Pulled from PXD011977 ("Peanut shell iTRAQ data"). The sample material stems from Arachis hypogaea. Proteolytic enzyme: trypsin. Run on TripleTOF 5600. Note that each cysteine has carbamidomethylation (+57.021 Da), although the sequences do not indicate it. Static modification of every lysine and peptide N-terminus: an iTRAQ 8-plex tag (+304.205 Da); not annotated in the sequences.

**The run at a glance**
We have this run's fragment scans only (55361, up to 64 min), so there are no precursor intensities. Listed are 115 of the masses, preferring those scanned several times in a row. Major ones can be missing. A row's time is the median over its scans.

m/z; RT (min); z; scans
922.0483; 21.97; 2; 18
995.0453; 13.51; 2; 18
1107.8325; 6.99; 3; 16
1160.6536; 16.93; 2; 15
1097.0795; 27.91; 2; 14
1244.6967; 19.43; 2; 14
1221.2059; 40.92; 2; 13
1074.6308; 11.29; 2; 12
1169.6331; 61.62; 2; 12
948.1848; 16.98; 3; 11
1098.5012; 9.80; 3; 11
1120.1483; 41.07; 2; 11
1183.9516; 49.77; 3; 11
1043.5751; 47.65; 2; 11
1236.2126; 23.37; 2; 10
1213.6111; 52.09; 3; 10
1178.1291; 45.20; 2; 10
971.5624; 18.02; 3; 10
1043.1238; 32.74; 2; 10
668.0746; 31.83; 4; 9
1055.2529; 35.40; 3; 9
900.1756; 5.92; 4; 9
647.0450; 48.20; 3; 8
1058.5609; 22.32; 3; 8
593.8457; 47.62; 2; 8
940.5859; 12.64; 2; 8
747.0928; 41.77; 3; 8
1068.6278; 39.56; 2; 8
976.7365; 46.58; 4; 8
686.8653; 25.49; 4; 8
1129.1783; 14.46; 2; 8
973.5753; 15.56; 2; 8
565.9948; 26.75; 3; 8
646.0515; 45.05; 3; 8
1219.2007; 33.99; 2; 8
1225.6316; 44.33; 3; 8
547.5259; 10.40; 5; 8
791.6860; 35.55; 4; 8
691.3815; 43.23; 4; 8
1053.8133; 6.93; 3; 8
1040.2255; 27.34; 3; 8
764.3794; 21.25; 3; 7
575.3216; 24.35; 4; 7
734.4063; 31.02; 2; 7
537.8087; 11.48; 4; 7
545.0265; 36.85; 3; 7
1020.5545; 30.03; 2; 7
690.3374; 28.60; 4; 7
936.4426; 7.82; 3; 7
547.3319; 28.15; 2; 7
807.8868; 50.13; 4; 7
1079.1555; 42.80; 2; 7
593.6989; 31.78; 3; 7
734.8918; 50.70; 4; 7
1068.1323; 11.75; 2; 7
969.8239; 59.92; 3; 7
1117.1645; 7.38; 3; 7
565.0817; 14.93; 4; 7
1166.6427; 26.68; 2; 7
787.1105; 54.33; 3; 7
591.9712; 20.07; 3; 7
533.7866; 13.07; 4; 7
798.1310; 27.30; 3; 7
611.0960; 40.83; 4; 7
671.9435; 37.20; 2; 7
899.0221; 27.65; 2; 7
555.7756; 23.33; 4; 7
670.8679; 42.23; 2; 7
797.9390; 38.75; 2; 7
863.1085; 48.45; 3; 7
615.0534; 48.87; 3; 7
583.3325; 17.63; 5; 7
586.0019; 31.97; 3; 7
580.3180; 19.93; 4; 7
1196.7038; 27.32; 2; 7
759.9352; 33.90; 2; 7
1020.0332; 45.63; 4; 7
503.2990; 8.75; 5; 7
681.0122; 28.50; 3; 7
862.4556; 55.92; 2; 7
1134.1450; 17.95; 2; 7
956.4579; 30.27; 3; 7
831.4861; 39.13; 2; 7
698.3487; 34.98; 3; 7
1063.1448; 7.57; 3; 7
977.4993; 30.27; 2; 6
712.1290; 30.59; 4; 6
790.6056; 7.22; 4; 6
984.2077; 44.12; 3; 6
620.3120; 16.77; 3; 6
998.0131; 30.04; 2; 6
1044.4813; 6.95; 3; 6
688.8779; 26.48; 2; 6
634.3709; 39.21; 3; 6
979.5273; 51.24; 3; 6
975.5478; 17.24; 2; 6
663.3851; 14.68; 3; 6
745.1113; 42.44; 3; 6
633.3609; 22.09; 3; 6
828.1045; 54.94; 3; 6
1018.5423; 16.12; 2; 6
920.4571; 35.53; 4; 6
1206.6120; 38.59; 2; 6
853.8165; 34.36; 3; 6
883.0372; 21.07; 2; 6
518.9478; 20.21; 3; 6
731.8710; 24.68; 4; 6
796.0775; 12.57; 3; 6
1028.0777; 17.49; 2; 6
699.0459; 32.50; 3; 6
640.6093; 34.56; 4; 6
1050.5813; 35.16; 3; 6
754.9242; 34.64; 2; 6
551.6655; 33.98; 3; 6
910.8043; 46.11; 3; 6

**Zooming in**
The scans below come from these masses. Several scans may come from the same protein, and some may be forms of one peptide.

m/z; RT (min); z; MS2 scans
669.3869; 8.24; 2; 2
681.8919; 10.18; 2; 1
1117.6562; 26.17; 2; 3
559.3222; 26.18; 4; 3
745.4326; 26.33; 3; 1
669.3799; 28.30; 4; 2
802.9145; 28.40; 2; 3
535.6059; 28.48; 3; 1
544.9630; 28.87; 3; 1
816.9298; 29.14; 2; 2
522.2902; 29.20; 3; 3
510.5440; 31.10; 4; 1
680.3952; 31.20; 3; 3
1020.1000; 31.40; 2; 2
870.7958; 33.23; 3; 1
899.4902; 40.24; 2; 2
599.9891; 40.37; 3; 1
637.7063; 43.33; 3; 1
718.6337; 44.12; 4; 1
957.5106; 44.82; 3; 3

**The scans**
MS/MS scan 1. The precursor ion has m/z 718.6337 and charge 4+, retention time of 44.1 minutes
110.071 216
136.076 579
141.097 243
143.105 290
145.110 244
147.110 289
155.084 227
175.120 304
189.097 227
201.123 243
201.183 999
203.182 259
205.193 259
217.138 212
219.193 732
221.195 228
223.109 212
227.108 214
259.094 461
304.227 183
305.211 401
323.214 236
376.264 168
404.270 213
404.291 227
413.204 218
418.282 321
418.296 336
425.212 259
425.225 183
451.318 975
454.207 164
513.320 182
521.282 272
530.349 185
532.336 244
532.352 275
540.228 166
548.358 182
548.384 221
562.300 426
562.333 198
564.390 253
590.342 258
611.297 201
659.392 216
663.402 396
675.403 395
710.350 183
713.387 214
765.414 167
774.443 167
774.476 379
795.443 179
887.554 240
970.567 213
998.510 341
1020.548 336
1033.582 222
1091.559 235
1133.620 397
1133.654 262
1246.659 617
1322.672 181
Interpretation: VGEVDETGLQPFVESLASCPK with an M+1 precursor
Probability: 0.30
Peak identities:
451.318  y1 +K
795.443  y4 +SCP
590.342  b3 +VGE
1091.559  b8
425.225  y5-NH3 2+
305.211  cleaved tag

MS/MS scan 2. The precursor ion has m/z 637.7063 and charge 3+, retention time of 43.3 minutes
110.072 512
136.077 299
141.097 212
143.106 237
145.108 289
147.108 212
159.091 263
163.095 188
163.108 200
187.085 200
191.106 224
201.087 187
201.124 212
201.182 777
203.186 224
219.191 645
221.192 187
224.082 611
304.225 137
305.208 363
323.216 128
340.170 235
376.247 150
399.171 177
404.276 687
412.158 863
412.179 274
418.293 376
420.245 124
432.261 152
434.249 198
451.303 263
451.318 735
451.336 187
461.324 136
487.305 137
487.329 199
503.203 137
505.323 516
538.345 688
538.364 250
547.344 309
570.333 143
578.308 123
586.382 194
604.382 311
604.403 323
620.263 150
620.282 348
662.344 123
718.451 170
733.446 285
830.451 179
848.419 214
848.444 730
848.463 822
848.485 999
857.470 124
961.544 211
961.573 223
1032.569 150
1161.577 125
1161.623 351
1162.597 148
Interpretation: VTVEDIAEIVSK
Probability: 0.99
Peak identities:
451.318  y1 +K
538.345  y2 +S
404.276  b1 +V
505.323  b2 +T
604.403  b3 +V
733.446  b4 +E
848.463  b5 +D
961.544  b6 +I
1032.569  b7 +A
1161.623  b8 +E
487.305  b2-H2O
586.382  b3-H2O
830.451  b5-H2O
305.208  cleaved tag

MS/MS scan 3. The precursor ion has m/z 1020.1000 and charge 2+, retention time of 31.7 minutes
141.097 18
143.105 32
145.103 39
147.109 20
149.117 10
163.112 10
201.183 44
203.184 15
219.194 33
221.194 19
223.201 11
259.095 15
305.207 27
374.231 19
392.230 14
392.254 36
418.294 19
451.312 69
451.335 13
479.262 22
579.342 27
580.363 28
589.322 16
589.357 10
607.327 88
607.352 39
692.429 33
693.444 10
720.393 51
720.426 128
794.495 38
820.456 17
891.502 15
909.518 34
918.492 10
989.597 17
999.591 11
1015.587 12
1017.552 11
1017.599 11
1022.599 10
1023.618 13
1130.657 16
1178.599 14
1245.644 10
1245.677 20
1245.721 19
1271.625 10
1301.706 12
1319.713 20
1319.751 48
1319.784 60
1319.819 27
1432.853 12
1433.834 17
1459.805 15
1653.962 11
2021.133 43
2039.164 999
Interpretation: SSQLPTVLDTLEK
Probability: 0.99
Peak identities:
451.312  y1 +K
580.363  y2 +E
693.444  y3 +L
794.495  y4 +T
909.518  y5 +D
1022.599  y6 +L
1319.784  y9 +PTV
1432.853  y10 +L
607.327  b3 +SSQ
720.426  b4 +L
1017.599  b7 +PTV
1130.657  b8 +L
1245.721  b9 +D
1459.805  b11 +TL
891.502  y5-H2O
589.322  b3-H2O
999.591  b7-H2O
579.342  a3
989.597  a7

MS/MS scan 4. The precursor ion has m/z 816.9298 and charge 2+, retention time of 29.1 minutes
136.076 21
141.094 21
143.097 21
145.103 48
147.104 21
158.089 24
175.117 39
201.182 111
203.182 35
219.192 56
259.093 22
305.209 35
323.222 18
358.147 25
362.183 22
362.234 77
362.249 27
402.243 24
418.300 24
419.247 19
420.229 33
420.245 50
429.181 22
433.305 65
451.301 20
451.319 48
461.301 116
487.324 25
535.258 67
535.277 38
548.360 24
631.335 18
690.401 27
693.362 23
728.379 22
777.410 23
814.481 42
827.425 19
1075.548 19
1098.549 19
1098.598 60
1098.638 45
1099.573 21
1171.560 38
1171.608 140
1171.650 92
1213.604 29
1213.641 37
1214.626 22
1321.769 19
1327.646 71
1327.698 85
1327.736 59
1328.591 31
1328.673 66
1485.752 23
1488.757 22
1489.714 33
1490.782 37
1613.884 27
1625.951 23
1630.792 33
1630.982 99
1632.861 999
Interpretation: DDGTLVSYVGFR
Probability: 0.90
Peak identities:
175.117  y1 +R
728.379  y6
827.425  y7 +V
1098.598  y10 +GTL
1213.604  y11 +D
420.245  b1 +D
535.258  b2 +D
158.089  y1-NH3
362.183  y3-NH3
136.076  immonium Y
305.209  cleaved tag

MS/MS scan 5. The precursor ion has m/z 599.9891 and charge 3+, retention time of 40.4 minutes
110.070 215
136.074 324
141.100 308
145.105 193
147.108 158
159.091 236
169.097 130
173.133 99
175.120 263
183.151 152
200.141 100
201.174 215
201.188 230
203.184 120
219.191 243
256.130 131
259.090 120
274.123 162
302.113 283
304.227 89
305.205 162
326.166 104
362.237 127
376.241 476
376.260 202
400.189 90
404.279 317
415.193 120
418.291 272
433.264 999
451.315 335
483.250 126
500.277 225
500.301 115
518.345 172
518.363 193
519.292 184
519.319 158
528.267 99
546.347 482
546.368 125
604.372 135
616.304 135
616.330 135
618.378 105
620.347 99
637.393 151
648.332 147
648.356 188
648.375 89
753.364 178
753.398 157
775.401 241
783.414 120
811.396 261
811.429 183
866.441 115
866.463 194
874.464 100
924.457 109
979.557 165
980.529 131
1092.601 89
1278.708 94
Interpretation: VDEYIVFQPLDR
Probability: 0.99
Peak identities:
175.120  y1 +R
500.277  y4 +PLD
775.401  y6 +FQ
874.464  y7 +V
404.279  b1 +V
648.356  b3 +DE
811.429  b4 +Y
483.250  y4-NH3
620.347  a3
783.414  a4
136.074  immonium Y

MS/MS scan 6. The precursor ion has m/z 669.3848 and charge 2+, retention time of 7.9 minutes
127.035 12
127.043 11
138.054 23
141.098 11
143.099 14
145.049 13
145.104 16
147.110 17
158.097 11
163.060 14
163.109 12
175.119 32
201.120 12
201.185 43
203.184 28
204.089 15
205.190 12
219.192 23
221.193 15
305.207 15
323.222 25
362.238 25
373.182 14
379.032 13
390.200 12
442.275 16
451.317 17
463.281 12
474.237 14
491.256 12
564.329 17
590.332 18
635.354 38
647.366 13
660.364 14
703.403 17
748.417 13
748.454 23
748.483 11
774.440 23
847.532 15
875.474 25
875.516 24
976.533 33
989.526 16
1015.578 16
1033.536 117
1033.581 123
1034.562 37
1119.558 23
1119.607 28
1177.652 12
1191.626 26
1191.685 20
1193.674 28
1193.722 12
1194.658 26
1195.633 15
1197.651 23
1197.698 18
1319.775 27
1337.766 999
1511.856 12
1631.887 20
Interpretation: GTTALVTGGTR
Probability: 0.90
Peak identities:
175.119  y1 +R
491.256  y5
590.332  y6 +V
703.403  y7 +L
774.440  y8 +A
976.533  y10 +TT
362.238  b1 +G
463.281  b2 +T
564.329  b3 +T
635.354  b4 +A
748.454  b5 +L
847.532  b6 +V
373.182  y4-NH3
474.237  y5-NH3
1337.766  p

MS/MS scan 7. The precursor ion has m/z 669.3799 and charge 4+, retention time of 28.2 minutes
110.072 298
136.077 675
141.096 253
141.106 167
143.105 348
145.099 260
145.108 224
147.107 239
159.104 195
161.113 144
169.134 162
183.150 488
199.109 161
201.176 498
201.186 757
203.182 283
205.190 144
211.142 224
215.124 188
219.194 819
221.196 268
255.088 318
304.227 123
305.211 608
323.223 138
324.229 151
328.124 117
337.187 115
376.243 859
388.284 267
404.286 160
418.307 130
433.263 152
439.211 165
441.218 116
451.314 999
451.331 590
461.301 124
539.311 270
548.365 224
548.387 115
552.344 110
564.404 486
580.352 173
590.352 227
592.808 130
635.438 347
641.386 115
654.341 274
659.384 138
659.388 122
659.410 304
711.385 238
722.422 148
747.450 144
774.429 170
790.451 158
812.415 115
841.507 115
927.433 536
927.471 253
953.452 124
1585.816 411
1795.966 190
Interpretation: AYDGTDPEKPLLMAIK
Probability: 0.99
Peak identities:
451.314  y1 +K
564.404  y2 +I
635.438  y3 +A
376.243  b1 +A
539.311  b2 +Y
654.341  b3 +D
812.415  b5 +GT
927.433  b6 +D
1585.816  b9 +PEK
1795.966  b11 +PL
324.229  int. PLL
774.429  int. DPEK
136.077  immonium Y
305.211  cleaved tag

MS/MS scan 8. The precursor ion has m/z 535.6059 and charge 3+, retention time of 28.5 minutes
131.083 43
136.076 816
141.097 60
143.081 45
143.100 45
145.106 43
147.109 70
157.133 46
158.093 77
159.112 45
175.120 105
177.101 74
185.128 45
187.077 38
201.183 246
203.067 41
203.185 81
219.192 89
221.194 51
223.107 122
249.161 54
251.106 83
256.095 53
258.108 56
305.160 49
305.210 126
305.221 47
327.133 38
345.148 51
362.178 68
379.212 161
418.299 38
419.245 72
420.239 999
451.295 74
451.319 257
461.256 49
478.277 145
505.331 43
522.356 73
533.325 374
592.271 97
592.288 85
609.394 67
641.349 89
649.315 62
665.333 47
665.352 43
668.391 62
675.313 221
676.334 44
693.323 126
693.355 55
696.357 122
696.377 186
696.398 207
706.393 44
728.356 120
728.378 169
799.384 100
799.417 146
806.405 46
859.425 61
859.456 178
Interpretation: DDGTLASYVGFR
Probability: 0.99
Peak identities:
175.120  y1 +R
379.212  y3 +GF
478.277  y4 +V
641.349  y5 +Y
728.378  y6 +S
799.417  y7 +A
420.239  b1 +D
592.288  b3 +DG
693.323  b4 +T
806.405  b5 +L
158.093  y1-NH3
305.160  y2-NH3
362.178  y3-NH3
461.256  y4-NH3
675.313  b4-H2O
859.456  b6-H2O
157.133  int. LA-CO
185.128  int. LA
136.076  immonium Y

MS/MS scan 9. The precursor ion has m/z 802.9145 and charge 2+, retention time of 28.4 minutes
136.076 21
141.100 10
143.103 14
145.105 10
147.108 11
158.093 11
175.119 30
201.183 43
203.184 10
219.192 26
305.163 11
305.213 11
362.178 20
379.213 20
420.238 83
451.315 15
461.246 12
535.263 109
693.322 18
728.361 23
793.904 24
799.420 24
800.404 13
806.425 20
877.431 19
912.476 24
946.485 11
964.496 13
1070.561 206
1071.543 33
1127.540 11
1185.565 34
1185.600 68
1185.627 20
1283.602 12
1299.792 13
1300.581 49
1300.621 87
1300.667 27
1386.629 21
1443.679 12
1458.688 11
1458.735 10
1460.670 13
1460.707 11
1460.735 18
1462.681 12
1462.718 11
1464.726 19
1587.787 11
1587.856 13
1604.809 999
Same neutral mass as scan 8, at another charge and at about the same time. Shared peaks include scan 8's b1, b4, y1, y3, y6 and y7.
Interpretation: DDGTLASYVGFR
Probability: 0.99
Peak identities:
175.119  y1 +R
379.213  y3 +GF
728.361  y6 +SYV
799.420  y7 +A
1070.561  y10 +GTL
1185.600  y11 +D
420.238  b1 +D
535.263  b2 +D
693.322  b4 +GT
806.425  b5 +L
964.496  b7 +AS
1127.540  b8 +Y
158.093  y1-NH3
305.163  y2-NH3
362.178  y3-NH3
461.246  y4-NH3
946.485  b7-H2O
793.904  p-H2O 2+
136.076  immonium Y
305.213  cleaved tag

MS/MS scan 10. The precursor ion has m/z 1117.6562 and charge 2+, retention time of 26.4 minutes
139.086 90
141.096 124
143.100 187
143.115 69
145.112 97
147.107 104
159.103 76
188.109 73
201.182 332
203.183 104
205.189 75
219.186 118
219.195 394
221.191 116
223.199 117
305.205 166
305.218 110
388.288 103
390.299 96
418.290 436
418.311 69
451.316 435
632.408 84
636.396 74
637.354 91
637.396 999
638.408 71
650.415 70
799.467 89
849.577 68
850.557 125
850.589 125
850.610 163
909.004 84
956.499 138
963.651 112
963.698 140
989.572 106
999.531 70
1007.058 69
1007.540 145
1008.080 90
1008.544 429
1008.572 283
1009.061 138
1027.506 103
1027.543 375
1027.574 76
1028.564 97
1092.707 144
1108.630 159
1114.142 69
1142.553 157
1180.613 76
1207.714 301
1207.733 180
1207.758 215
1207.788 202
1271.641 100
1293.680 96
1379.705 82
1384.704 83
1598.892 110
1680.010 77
Interpretation: IKLEDAGFDWK
Probability: 0.99
Peak identities:
451.316  y1 +K
637.396  y2 +W
956.499  y5 +GFD
1027.543  y6 +A
1271.641  y8 +ED
1384.704  y9 +L
909.004  y10 2+ +K
418.290  b1 +I
850.589  b2 +K
963.698  b3 +L
1092.707  b4 +E
1207.758  b5 +D
799.467  b9 2+
390.299  a1
1108.630  p-H2O 2+

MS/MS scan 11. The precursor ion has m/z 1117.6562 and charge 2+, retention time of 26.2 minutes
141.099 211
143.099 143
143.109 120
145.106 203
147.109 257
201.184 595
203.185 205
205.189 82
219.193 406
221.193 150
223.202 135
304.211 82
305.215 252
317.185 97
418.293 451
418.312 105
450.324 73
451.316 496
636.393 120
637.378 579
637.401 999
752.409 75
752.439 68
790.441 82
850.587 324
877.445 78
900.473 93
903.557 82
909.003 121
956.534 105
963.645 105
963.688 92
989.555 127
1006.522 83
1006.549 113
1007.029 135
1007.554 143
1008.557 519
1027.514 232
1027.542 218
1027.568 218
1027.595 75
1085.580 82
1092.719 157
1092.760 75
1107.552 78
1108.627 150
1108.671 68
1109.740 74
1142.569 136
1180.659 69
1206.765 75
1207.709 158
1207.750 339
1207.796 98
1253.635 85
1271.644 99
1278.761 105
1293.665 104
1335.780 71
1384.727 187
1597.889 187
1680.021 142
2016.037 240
The same precursor as scan 10 and at about the same time. The peaks in common include that scan's b4, b5, y1, y2, y6, y8, y9 and y10 2+.
Interpretation: IKLEDAGFDWK
Probability: 0.99
Peak identities:
451.316  y1 +K
637.401  y2 +W
752.439  y3 +D
1027.542  y6 +AGF
1142.569  y7 +D
1271.644  y8 +E
1384.727  y9 +L
909.003  y10 2+ +K
418.293  b1 +I
850.587  b2 +K
963.688  b3 +L
1092.719  b4 +E
1207.750  b5 +D
1597.889  b9
1253.635  y8-H2O
790.441  b9-H2O 2+
1108.627  p-H2O 2+

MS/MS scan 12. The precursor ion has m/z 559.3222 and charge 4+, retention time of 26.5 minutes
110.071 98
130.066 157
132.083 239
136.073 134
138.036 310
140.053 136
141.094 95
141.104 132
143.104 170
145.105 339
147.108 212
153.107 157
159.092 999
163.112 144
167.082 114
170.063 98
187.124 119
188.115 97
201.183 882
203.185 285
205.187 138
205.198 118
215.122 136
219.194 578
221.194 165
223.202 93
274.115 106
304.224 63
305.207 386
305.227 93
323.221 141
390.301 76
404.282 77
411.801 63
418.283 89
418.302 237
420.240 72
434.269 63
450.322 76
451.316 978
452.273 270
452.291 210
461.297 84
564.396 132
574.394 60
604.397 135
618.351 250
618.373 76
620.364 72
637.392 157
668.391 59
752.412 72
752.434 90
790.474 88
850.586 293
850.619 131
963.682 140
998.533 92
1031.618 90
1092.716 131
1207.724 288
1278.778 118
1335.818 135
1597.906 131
The same neutral mass as scan 10, in a different charge state and at about the same time. The peaks in common include that scan's b2, b3, b4, y1 and y2.
Interpretation: IKLEDAGFDWK
Probability: 0.99
Peak identities:
451.316  y1 +K
637.392  y2 +W
752.434  y3 +D
418.302  b1 +I
850.586  b2 +K
963.682  b3 +L
1092.716  b4 +E
1278.778  b6 +DA
1335.818  b7 +G
1597.906  b9 +FD
620.364  y2-NH3
390.301  a1
159.092  immonium W

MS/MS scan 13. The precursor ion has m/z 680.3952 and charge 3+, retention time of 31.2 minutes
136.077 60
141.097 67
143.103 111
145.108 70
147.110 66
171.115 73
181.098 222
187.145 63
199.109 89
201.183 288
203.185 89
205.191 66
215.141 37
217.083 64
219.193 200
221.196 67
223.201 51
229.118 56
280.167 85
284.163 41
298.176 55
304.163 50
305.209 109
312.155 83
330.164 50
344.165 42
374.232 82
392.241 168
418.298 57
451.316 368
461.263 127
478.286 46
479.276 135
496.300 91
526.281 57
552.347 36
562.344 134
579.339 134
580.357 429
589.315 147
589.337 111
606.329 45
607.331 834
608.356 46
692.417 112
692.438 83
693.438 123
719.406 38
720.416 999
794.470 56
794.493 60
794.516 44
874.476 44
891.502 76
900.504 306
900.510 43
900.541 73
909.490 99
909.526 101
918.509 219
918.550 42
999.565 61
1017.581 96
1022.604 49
The same neutral mass as scan 3, in a different charge state and at about the same time. Shared peaks include scan 3's b4, b7, y1, y2, y3, y4, y5 and y6.
Interpretation: SSQLPTVLDTLEK
Probability: 0.99
Peak identities:
451.316  y1 +K
580.357  y2 +E
693.438  y3 +L
794.493  y4 +T
909.526  y5 +D
1022.604  y6 +L
478.286  y10 3+
392.241  b1 +S
479.276  b2 +S
607.331  b3 +Q
720.416  b4 +L
918.509  b6 +PT
1017.581  b7 +V
562.344  y2-H2O
891.502  y5-H2O
461.263  b2-H2O
589.315  b3-H2O
900.510  b6-H2O
999.565  b7-H2O
579.339  a3
692.417  a4
181.098  int. PT-H2O
199.109  int. PT
229.118  int. LD
298.176  int. PTV
312.155  int. LDT-H2O
330.164  int. LDT
526.281  int. PTVLD
305.209  cleaved tag

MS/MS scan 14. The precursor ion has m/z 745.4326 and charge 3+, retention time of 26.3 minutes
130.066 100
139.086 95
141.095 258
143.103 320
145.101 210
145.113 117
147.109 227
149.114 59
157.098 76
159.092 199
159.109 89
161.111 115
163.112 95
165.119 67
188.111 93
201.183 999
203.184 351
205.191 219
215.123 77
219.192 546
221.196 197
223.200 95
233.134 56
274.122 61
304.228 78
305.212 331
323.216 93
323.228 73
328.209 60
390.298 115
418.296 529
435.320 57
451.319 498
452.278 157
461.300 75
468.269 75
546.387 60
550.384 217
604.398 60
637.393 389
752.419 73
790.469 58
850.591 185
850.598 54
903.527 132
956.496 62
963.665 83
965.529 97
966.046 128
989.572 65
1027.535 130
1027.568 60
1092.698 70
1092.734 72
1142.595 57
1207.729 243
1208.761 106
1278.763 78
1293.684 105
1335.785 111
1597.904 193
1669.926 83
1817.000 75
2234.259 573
Same neutral mass as scan 12, in a different charge state and at about the same time. Shared peaks include that scan's b2, b3, b4, b6, b9, y1, y2 and y3.
Interpretation: IKLEDAGFDWK
Probability: 0.99
Peak identities:
451.319  y1 +K
637.393  y2 +W
752.419  y3 +D
956.496  y5 +GF
1027.535  y6 +A
1142.595  y7 +D
1817.000  y10 +KLE
418.296  b1 +I
850.598  b2 +K
963.665  b3 +L
1092.734  b4 +E
1207.729  b5 +D
1278.763  b6 +A
1335.785  b7 +G
1597.904  b9 +FD
390.298  a1
159.092  immonium W
305.212  cleaved tag

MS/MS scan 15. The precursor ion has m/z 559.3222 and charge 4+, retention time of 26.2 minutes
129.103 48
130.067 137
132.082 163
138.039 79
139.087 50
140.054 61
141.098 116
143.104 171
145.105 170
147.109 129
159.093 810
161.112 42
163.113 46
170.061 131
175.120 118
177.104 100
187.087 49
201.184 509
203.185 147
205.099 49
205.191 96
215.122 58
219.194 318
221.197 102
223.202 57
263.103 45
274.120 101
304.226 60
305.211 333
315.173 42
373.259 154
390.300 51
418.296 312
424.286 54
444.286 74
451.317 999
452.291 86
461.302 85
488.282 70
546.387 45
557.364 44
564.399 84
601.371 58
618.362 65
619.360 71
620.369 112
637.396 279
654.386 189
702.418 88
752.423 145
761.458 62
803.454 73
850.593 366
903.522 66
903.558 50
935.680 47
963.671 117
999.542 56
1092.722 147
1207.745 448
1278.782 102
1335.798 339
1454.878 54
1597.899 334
Same precursor as scan 12 and at about the same time. The peaks in common include that scan's b3, b4, b6, b7, b9, y1, y2 and y3.
Interpretation: IKLEDAGFDWK
Probability: 0.99
Peak identities:
451.317  y1 +K
637.396  y2 +W
752.423  y3 +D
418.296  b1 +I
850.593  b2 +K
963.671  b3 +L
1092.722  b4 +E
1207.745  b5 +D
1278.782  b6 +A
1335.798  b7 +G
1597.899  b9 +FD
620.369  y2-NH3
390.300  a1
935.680  a3
263.103  int. FD
546.387  int. KL
159.093  immonium W
305.211  cleaved tag

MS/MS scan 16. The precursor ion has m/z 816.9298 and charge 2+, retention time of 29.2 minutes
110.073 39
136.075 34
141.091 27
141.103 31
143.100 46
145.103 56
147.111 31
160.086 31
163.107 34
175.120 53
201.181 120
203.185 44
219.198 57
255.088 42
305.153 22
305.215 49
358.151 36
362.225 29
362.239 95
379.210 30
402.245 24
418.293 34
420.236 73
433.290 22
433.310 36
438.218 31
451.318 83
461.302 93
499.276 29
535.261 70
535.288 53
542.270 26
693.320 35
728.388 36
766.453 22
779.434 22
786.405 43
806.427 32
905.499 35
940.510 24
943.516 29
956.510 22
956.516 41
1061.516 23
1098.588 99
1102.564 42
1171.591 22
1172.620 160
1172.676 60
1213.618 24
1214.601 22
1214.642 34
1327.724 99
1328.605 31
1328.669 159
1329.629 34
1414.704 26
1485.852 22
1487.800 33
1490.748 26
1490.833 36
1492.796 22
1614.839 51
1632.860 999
Same precursor as scan 4 and at about the same time. The peaks in common include scan 4's b1, b2, y1, y10 and y11.
Interpretation: DDGTLVSYVGFR
Probability: 0.90
Peak identities:
175.120  y1 +R
379.210  y3 +GF
940.510  y8
1098.588  y10 +GT
1213.618  y11 +D
420.236  b1 +D
535.261  b2 +D
806.427  b5 +GTL
905.499  b6 +V
136.075  immonium Y
305.215  cleaved tag

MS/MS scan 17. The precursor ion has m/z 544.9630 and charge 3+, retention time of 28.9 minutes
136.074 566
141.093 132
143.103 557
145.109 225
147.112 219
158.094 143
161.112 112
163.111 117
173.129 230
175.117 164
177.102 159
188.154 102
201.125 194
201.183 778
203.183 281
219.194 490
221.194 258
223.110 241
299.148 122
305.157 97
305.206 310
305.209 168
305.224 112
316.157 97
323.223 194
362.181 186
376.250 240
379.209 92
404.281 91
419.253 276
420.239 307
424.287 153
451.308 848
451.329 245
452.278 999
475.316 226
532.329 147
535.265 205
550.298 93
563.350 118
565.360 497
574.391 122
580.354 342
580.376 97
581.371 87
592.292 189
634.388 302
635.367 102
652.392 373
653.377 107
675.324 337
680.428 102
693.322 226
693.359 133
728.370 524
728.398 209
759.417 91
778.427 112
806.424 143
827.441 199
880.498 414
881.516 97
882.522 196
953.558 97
Same neutral mass as scan 4, in a different charge state and at about the same time. Shared peaks include scan 4's b1, b2, y1, y6 and y7.
Interpretation: DDGTLVSYVGFR
Probability: 0.99
Peak identities:
175.117  y1 +R
379.209  y3 +GF
728.370  y6 +SYV
827.441  y7 +V
420.239  b1 +D
535.265  b2 +D
592.292  b3 +G
806.424  b5 +TL
158.094  y1-NH3
305.157  y2-NH3
362.181  y3-NH3
675.324  b4-H2O
778.427  a5
136.074  immonium Y

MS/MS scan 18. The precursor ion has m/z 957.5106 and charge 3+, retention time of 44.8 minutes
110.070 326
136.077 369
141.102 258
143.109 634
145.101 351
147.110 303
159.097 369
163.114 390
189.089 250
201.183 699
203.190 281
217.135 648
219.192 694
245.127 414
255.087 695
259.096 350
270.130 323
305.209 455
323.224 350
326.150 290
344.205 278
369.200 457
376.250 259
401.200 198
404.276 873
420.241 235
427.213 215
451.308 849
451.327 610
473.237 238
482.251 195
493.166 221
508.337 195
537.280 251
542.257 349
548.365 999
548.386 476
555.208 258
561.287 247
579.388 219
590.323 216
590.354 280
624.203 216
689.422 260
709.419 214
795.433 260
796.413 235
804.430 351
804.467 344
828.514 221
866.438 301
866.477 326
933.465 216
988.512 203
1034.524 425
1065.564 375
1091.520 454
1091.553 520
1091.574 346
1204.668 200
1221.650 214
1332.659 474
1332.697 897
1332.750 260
Interpretation: VGEVDETGLQPFVESLASCPK
Probability: 0.99
Peak identities:
451.327  y1 +K
548.365  y2 +P
795.433  y4 +SC
866.477  y5 +A
404.276  b1 +V
590.354  b3 +GE
689.422  b4 +V
804.430  b5 +D
933.465  b6 +E
1034.524  b7 +T
1091.553  b8 +G
1332.697  b10 +LQ
401.200  int. ETGL
473.237  int. PFVE

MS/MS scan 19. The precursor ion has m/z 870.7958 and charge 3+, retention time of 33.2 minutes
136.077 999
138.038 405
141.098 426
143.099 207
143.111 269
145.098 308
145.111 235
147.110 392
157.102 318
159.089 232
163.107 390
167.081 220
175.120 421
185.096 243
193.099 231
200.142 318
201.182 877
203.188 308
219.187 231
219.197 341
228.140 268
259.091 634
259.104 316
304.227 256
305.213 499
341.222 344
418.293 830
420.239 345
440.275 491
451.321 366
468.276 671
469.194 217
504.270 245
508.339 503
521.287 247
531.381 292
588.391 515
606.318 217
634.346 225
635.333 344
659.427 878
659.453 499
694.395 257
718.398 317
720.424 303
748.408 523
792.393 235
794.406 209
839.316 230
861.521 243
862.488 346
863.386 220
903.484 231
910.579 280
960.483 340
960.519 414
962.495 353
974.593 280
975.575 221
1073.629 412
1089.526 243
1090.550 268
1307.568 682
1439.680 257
Interpretation: LIGAPPGYVGYEEGGQLTETVR
Probability: 0.99
Peak identities:
175.120  y1 +R
504.270  y4 +ETV
718.398  y6 +LT
903.484  y8 +GQ
960.519  y9 +G
418.293  b1 +L
531.381  b2 +I
588.391  b3 +G
659.427  b4 +A
910.579  b7 +PPG
1073.629  b8 +Y
136.077  immonium Y
305.213  cleaved tag

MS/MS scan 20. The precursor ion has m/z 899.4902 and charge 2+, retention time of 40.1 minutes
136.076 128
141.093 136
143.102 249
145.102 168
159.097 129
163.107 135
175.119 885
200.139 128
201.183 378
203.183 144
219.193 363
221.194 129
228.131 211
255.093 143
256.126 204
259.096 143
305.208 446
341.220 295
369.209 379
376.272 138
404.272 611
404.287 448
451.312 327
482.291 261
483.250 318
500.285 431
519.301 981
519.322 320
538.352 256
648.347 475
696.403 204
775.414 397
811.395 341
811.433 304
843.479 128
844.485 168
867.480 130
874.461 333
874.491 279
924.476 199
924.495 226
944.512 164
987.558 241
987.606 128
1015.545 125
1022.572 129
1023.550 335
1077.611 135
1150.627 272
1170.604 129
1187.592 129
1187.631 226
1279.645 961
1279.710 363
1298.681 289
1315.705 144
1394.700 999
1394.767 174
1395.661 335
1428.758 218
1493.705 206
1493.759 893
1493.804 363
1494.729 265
The same neutral mass as scan 5, in a different charge state and at about the same time. Recurring here: that scan's b1, b3, y1, y4 and y6.
Interpretation: VDEYIVFQPLDR
Probability: 0.99
Peak identities:
175.119  y1 +R
500.285  y4 +PLD
775.414  y6 +FQ
874.491  y7 +V
987.558  y8 +I
1150.627  y9 +Y
1279.645  y10 +E
1394.700  y11 +D
404.287  b1 +V
519.301  b2 +D
648.347  b3 +E
924.495  b5 +YI
1023.550  b6 +V
1298.681  b8 +FQ
483.250  y4-NH3
136.076  immonium Y

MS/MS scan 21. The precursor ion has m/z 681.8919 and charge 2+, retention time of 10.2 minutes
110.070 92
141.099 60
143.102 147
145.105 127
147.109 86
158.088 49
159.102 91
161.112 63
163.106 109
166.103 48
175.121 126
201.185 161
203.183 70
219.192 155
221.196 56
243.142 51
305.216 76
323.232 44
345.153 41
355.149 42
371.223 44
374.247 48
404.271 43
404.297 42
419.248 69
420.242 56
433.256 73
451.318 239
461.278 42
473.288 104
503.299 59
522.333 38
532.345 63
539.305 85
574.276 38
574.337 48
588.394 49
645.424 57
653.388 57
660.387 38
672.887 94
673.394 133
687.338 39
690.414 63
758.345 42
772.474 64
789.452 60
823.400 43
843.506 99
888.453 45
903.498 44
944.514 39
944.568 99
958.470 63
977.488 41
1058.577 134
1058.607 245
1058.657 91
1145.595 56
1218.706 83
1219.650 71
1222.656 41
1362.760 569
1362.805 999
Interpretation: NTAVVAQSLR
Probability: 0.99
Peak identities:
175.121  y1 +R
503.299  y4 +QSL
574.337  y5 +A
673.394  y6 +V
772.474  y7 +V
843.506  y8 +A
944.568  y9 +T
419.248  b1 +N
690.414  b4 +TAV
1058.577  b8-NH3
672.887  p-H2O 2+
1362.805  p
305.216  cleaved tag

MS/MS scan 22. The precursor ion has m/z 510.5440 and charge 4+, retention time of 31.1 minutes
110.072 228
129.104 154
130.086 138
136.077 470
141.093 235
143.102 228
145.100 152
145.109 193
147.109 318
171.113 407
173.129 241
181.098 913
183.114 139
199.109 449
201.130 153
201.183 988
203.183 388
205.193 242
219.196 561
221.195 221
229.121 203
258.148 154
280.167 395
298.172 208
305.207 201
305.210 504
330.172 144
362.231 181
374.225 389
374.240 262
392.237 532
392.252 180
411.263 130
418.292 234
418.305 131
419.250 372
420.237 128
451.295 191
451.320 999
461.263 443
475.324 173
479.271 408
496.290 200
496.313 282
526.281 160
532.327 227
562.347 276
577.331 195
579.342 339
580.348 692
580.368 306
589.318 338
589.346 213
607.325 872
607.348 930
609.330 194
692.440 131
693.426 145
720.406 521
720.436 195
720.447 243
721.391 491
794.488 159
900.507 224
The same neutral mass as scan 13, at another charge and at about the same time. The peaks in common include scan 13's b2, b3, b4, y1, y2 and y4.
Interpretation: SSQLPTVLDTLEK
Probability: 0.99
Peak identities:
451.320  y1 +K
580.368  y2 +E
794.488  y4 +TL
392.252  b1 +S
479.271  b2 +S
607.325  b3 +Q
720.406  b4 +L
562.347  y2-H2O
461.263  b2-H2O
589.318  b3-H2O
900.507  b6-H2O
579.342  a3
298.172  int. PTV
526.281  int. PTVLD
305.210  cleaved tag

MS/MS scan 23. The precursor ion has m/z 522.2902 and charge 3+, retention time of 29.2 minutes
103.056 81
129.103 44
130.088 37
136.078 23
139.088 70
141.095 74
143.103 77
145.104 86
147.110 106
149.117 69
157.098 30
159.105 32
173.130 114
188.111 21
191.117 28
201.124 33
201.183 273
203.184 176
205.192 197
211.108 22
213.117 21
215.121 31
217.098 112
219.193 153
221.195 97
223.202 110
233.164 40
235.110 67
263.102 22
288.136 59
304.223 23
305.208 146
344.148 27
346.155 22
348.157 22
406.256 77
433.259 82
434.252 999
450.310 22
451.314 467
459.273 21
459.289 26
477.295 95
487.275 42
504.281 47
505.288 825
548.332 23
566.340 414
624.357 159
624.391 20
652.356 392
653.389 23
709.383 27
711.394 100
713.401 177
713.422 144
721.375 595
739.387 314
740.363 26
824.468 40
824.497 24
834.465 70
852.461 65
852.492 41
Interpretation: EAFSLFDK
Probability: 0.98
Peak identities:
451.314  y1 +K
566.340  y2 +D
434.252  b1 +E
505.288  b2 +A
652.356  b3 +F
739.387  b4 +S
548.332  y2-H2O
487.275  b2-H2O
721.375  b4-H2O
834.465  b5-H2O
406.256  a1
477.295  a2
624.357  a3
711.394  a4
201.124  int. SL
263.102  int. FD
305.208  cleaved tag

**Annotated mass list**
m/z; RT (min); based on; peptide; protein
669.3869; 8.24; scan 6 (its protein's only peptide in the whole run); GTTALVTGGTR; Tropinone reductase (A0A444ZW24) (rests on one peptide)
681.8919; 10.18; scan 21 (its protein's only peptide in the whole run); NTAVVAQSLR; Glycoside hydrolase family 5 domain-containing protein (A0A445E6U9) (rests on one peptide)
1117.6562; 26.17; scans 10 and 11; IKLEDAGFDWK; Aldehyde dehydrogenase domain-containing protein (A0A445B037)
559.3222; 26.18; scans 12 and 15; IKLEDAGFDWK; Aldehyde dehydrogenase domain-containing protein (A0A445B037)
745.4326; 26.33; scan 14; IKLEDAGFDWK; Aldehyde dehydrogenase domain-containing protein (A0A445B037)
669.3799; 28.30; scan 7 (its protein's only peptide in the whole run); AYDGTDPEKPLLMAIK; DNA mismatch repair protein MSH3 (A0A445BG06) (rests on one peptide)
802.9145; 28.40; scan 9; DDGTLASYVGFR; Glutamate dehydrogenase (A0A445CSV5)
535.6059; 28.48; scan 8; DDGTLASYVGFR; Glutamate dehydrogenase (A0A445CSV5)
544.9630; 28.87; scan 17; DDGTLVSYVGFR; a variant or close relative of Glutamate dehydrogenase (A0A445CSV5)
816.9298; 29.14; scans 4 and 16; DDGTLVSYVGFR; a variant or close relative of Glutamate dehydrogenase (A0A445CSV5)
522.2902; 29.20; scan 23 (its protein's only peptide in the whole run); EAFSLFDK; CAM (rests on one peptide)
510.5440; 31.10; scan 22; SSQLPTVLDTLEK; Aldehyde dehydrogenase domain-containing protein (A0A445B037)
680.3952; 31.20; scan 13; SSQLPTVLDTLEK; Aldehyde dehydrogenase domain-containing protein (A0A445B037)
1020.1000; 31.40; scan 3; SSQLPTVLDTLEK; Aldehyde dehydrogenase domain-containing protein (A0A445B037)
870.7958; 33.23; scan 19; LIGAPPGYVGYEEGGQLTETVR; Clp R domain-containing protein (A0A444X8J1)
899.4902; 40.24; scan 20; VDEYIVFQPLDR; Clp R domain-containing protein (A0A444X8J1) (or a close relative)
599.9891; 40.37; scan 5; VDEYIVFQPLDR; Clp R domain-containing protein (A0A444X8J1) (or a close relative)
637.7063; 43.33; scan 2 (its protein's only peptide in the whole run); VTVEDIAEIVSK; Jacalin-type lectin domain-containing protein (A0A444ZPU9) (rests on one peptide)
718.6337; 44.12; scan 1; VGEVDETGLQPFVESLASCPK with an M+1 precursor (only a guess); Aldehyde dehydrogenase domain-containing protein (A0A445B037), if the peptide is right
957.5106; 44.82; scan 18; VGEVDETGLQPFVESLASCPK; Aldehyde dehydrogenase domain-containing protein (A0A445B037)

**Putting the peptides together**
- Scans 3, 10, 11, 12, 13, 14, 15, 18 and 22: 3 peptides of Aldehyde dehydrogenase domain-containing protein (Ahy_B01g056972, A0A445B037). These scans cover residues 79-99, 295-305 and 450-462 of its 552 residues. Scan 1 may belong here too.
- Scans 4, 8, 9, 16 and 17: 2 peptides of Glutamate dehydrogenase (Ahy_A06g029260, A0A445CSV5) or of its close relatives.
- Scans 5, 19 and 20: 2 peptides of Clp R domain-containing protein (Ahy_B10g105633, A0A444X8J1). These scans cover residues 819-840 and 935-946 of its 1065 residues. 1 of the peptides could also come from a close relative.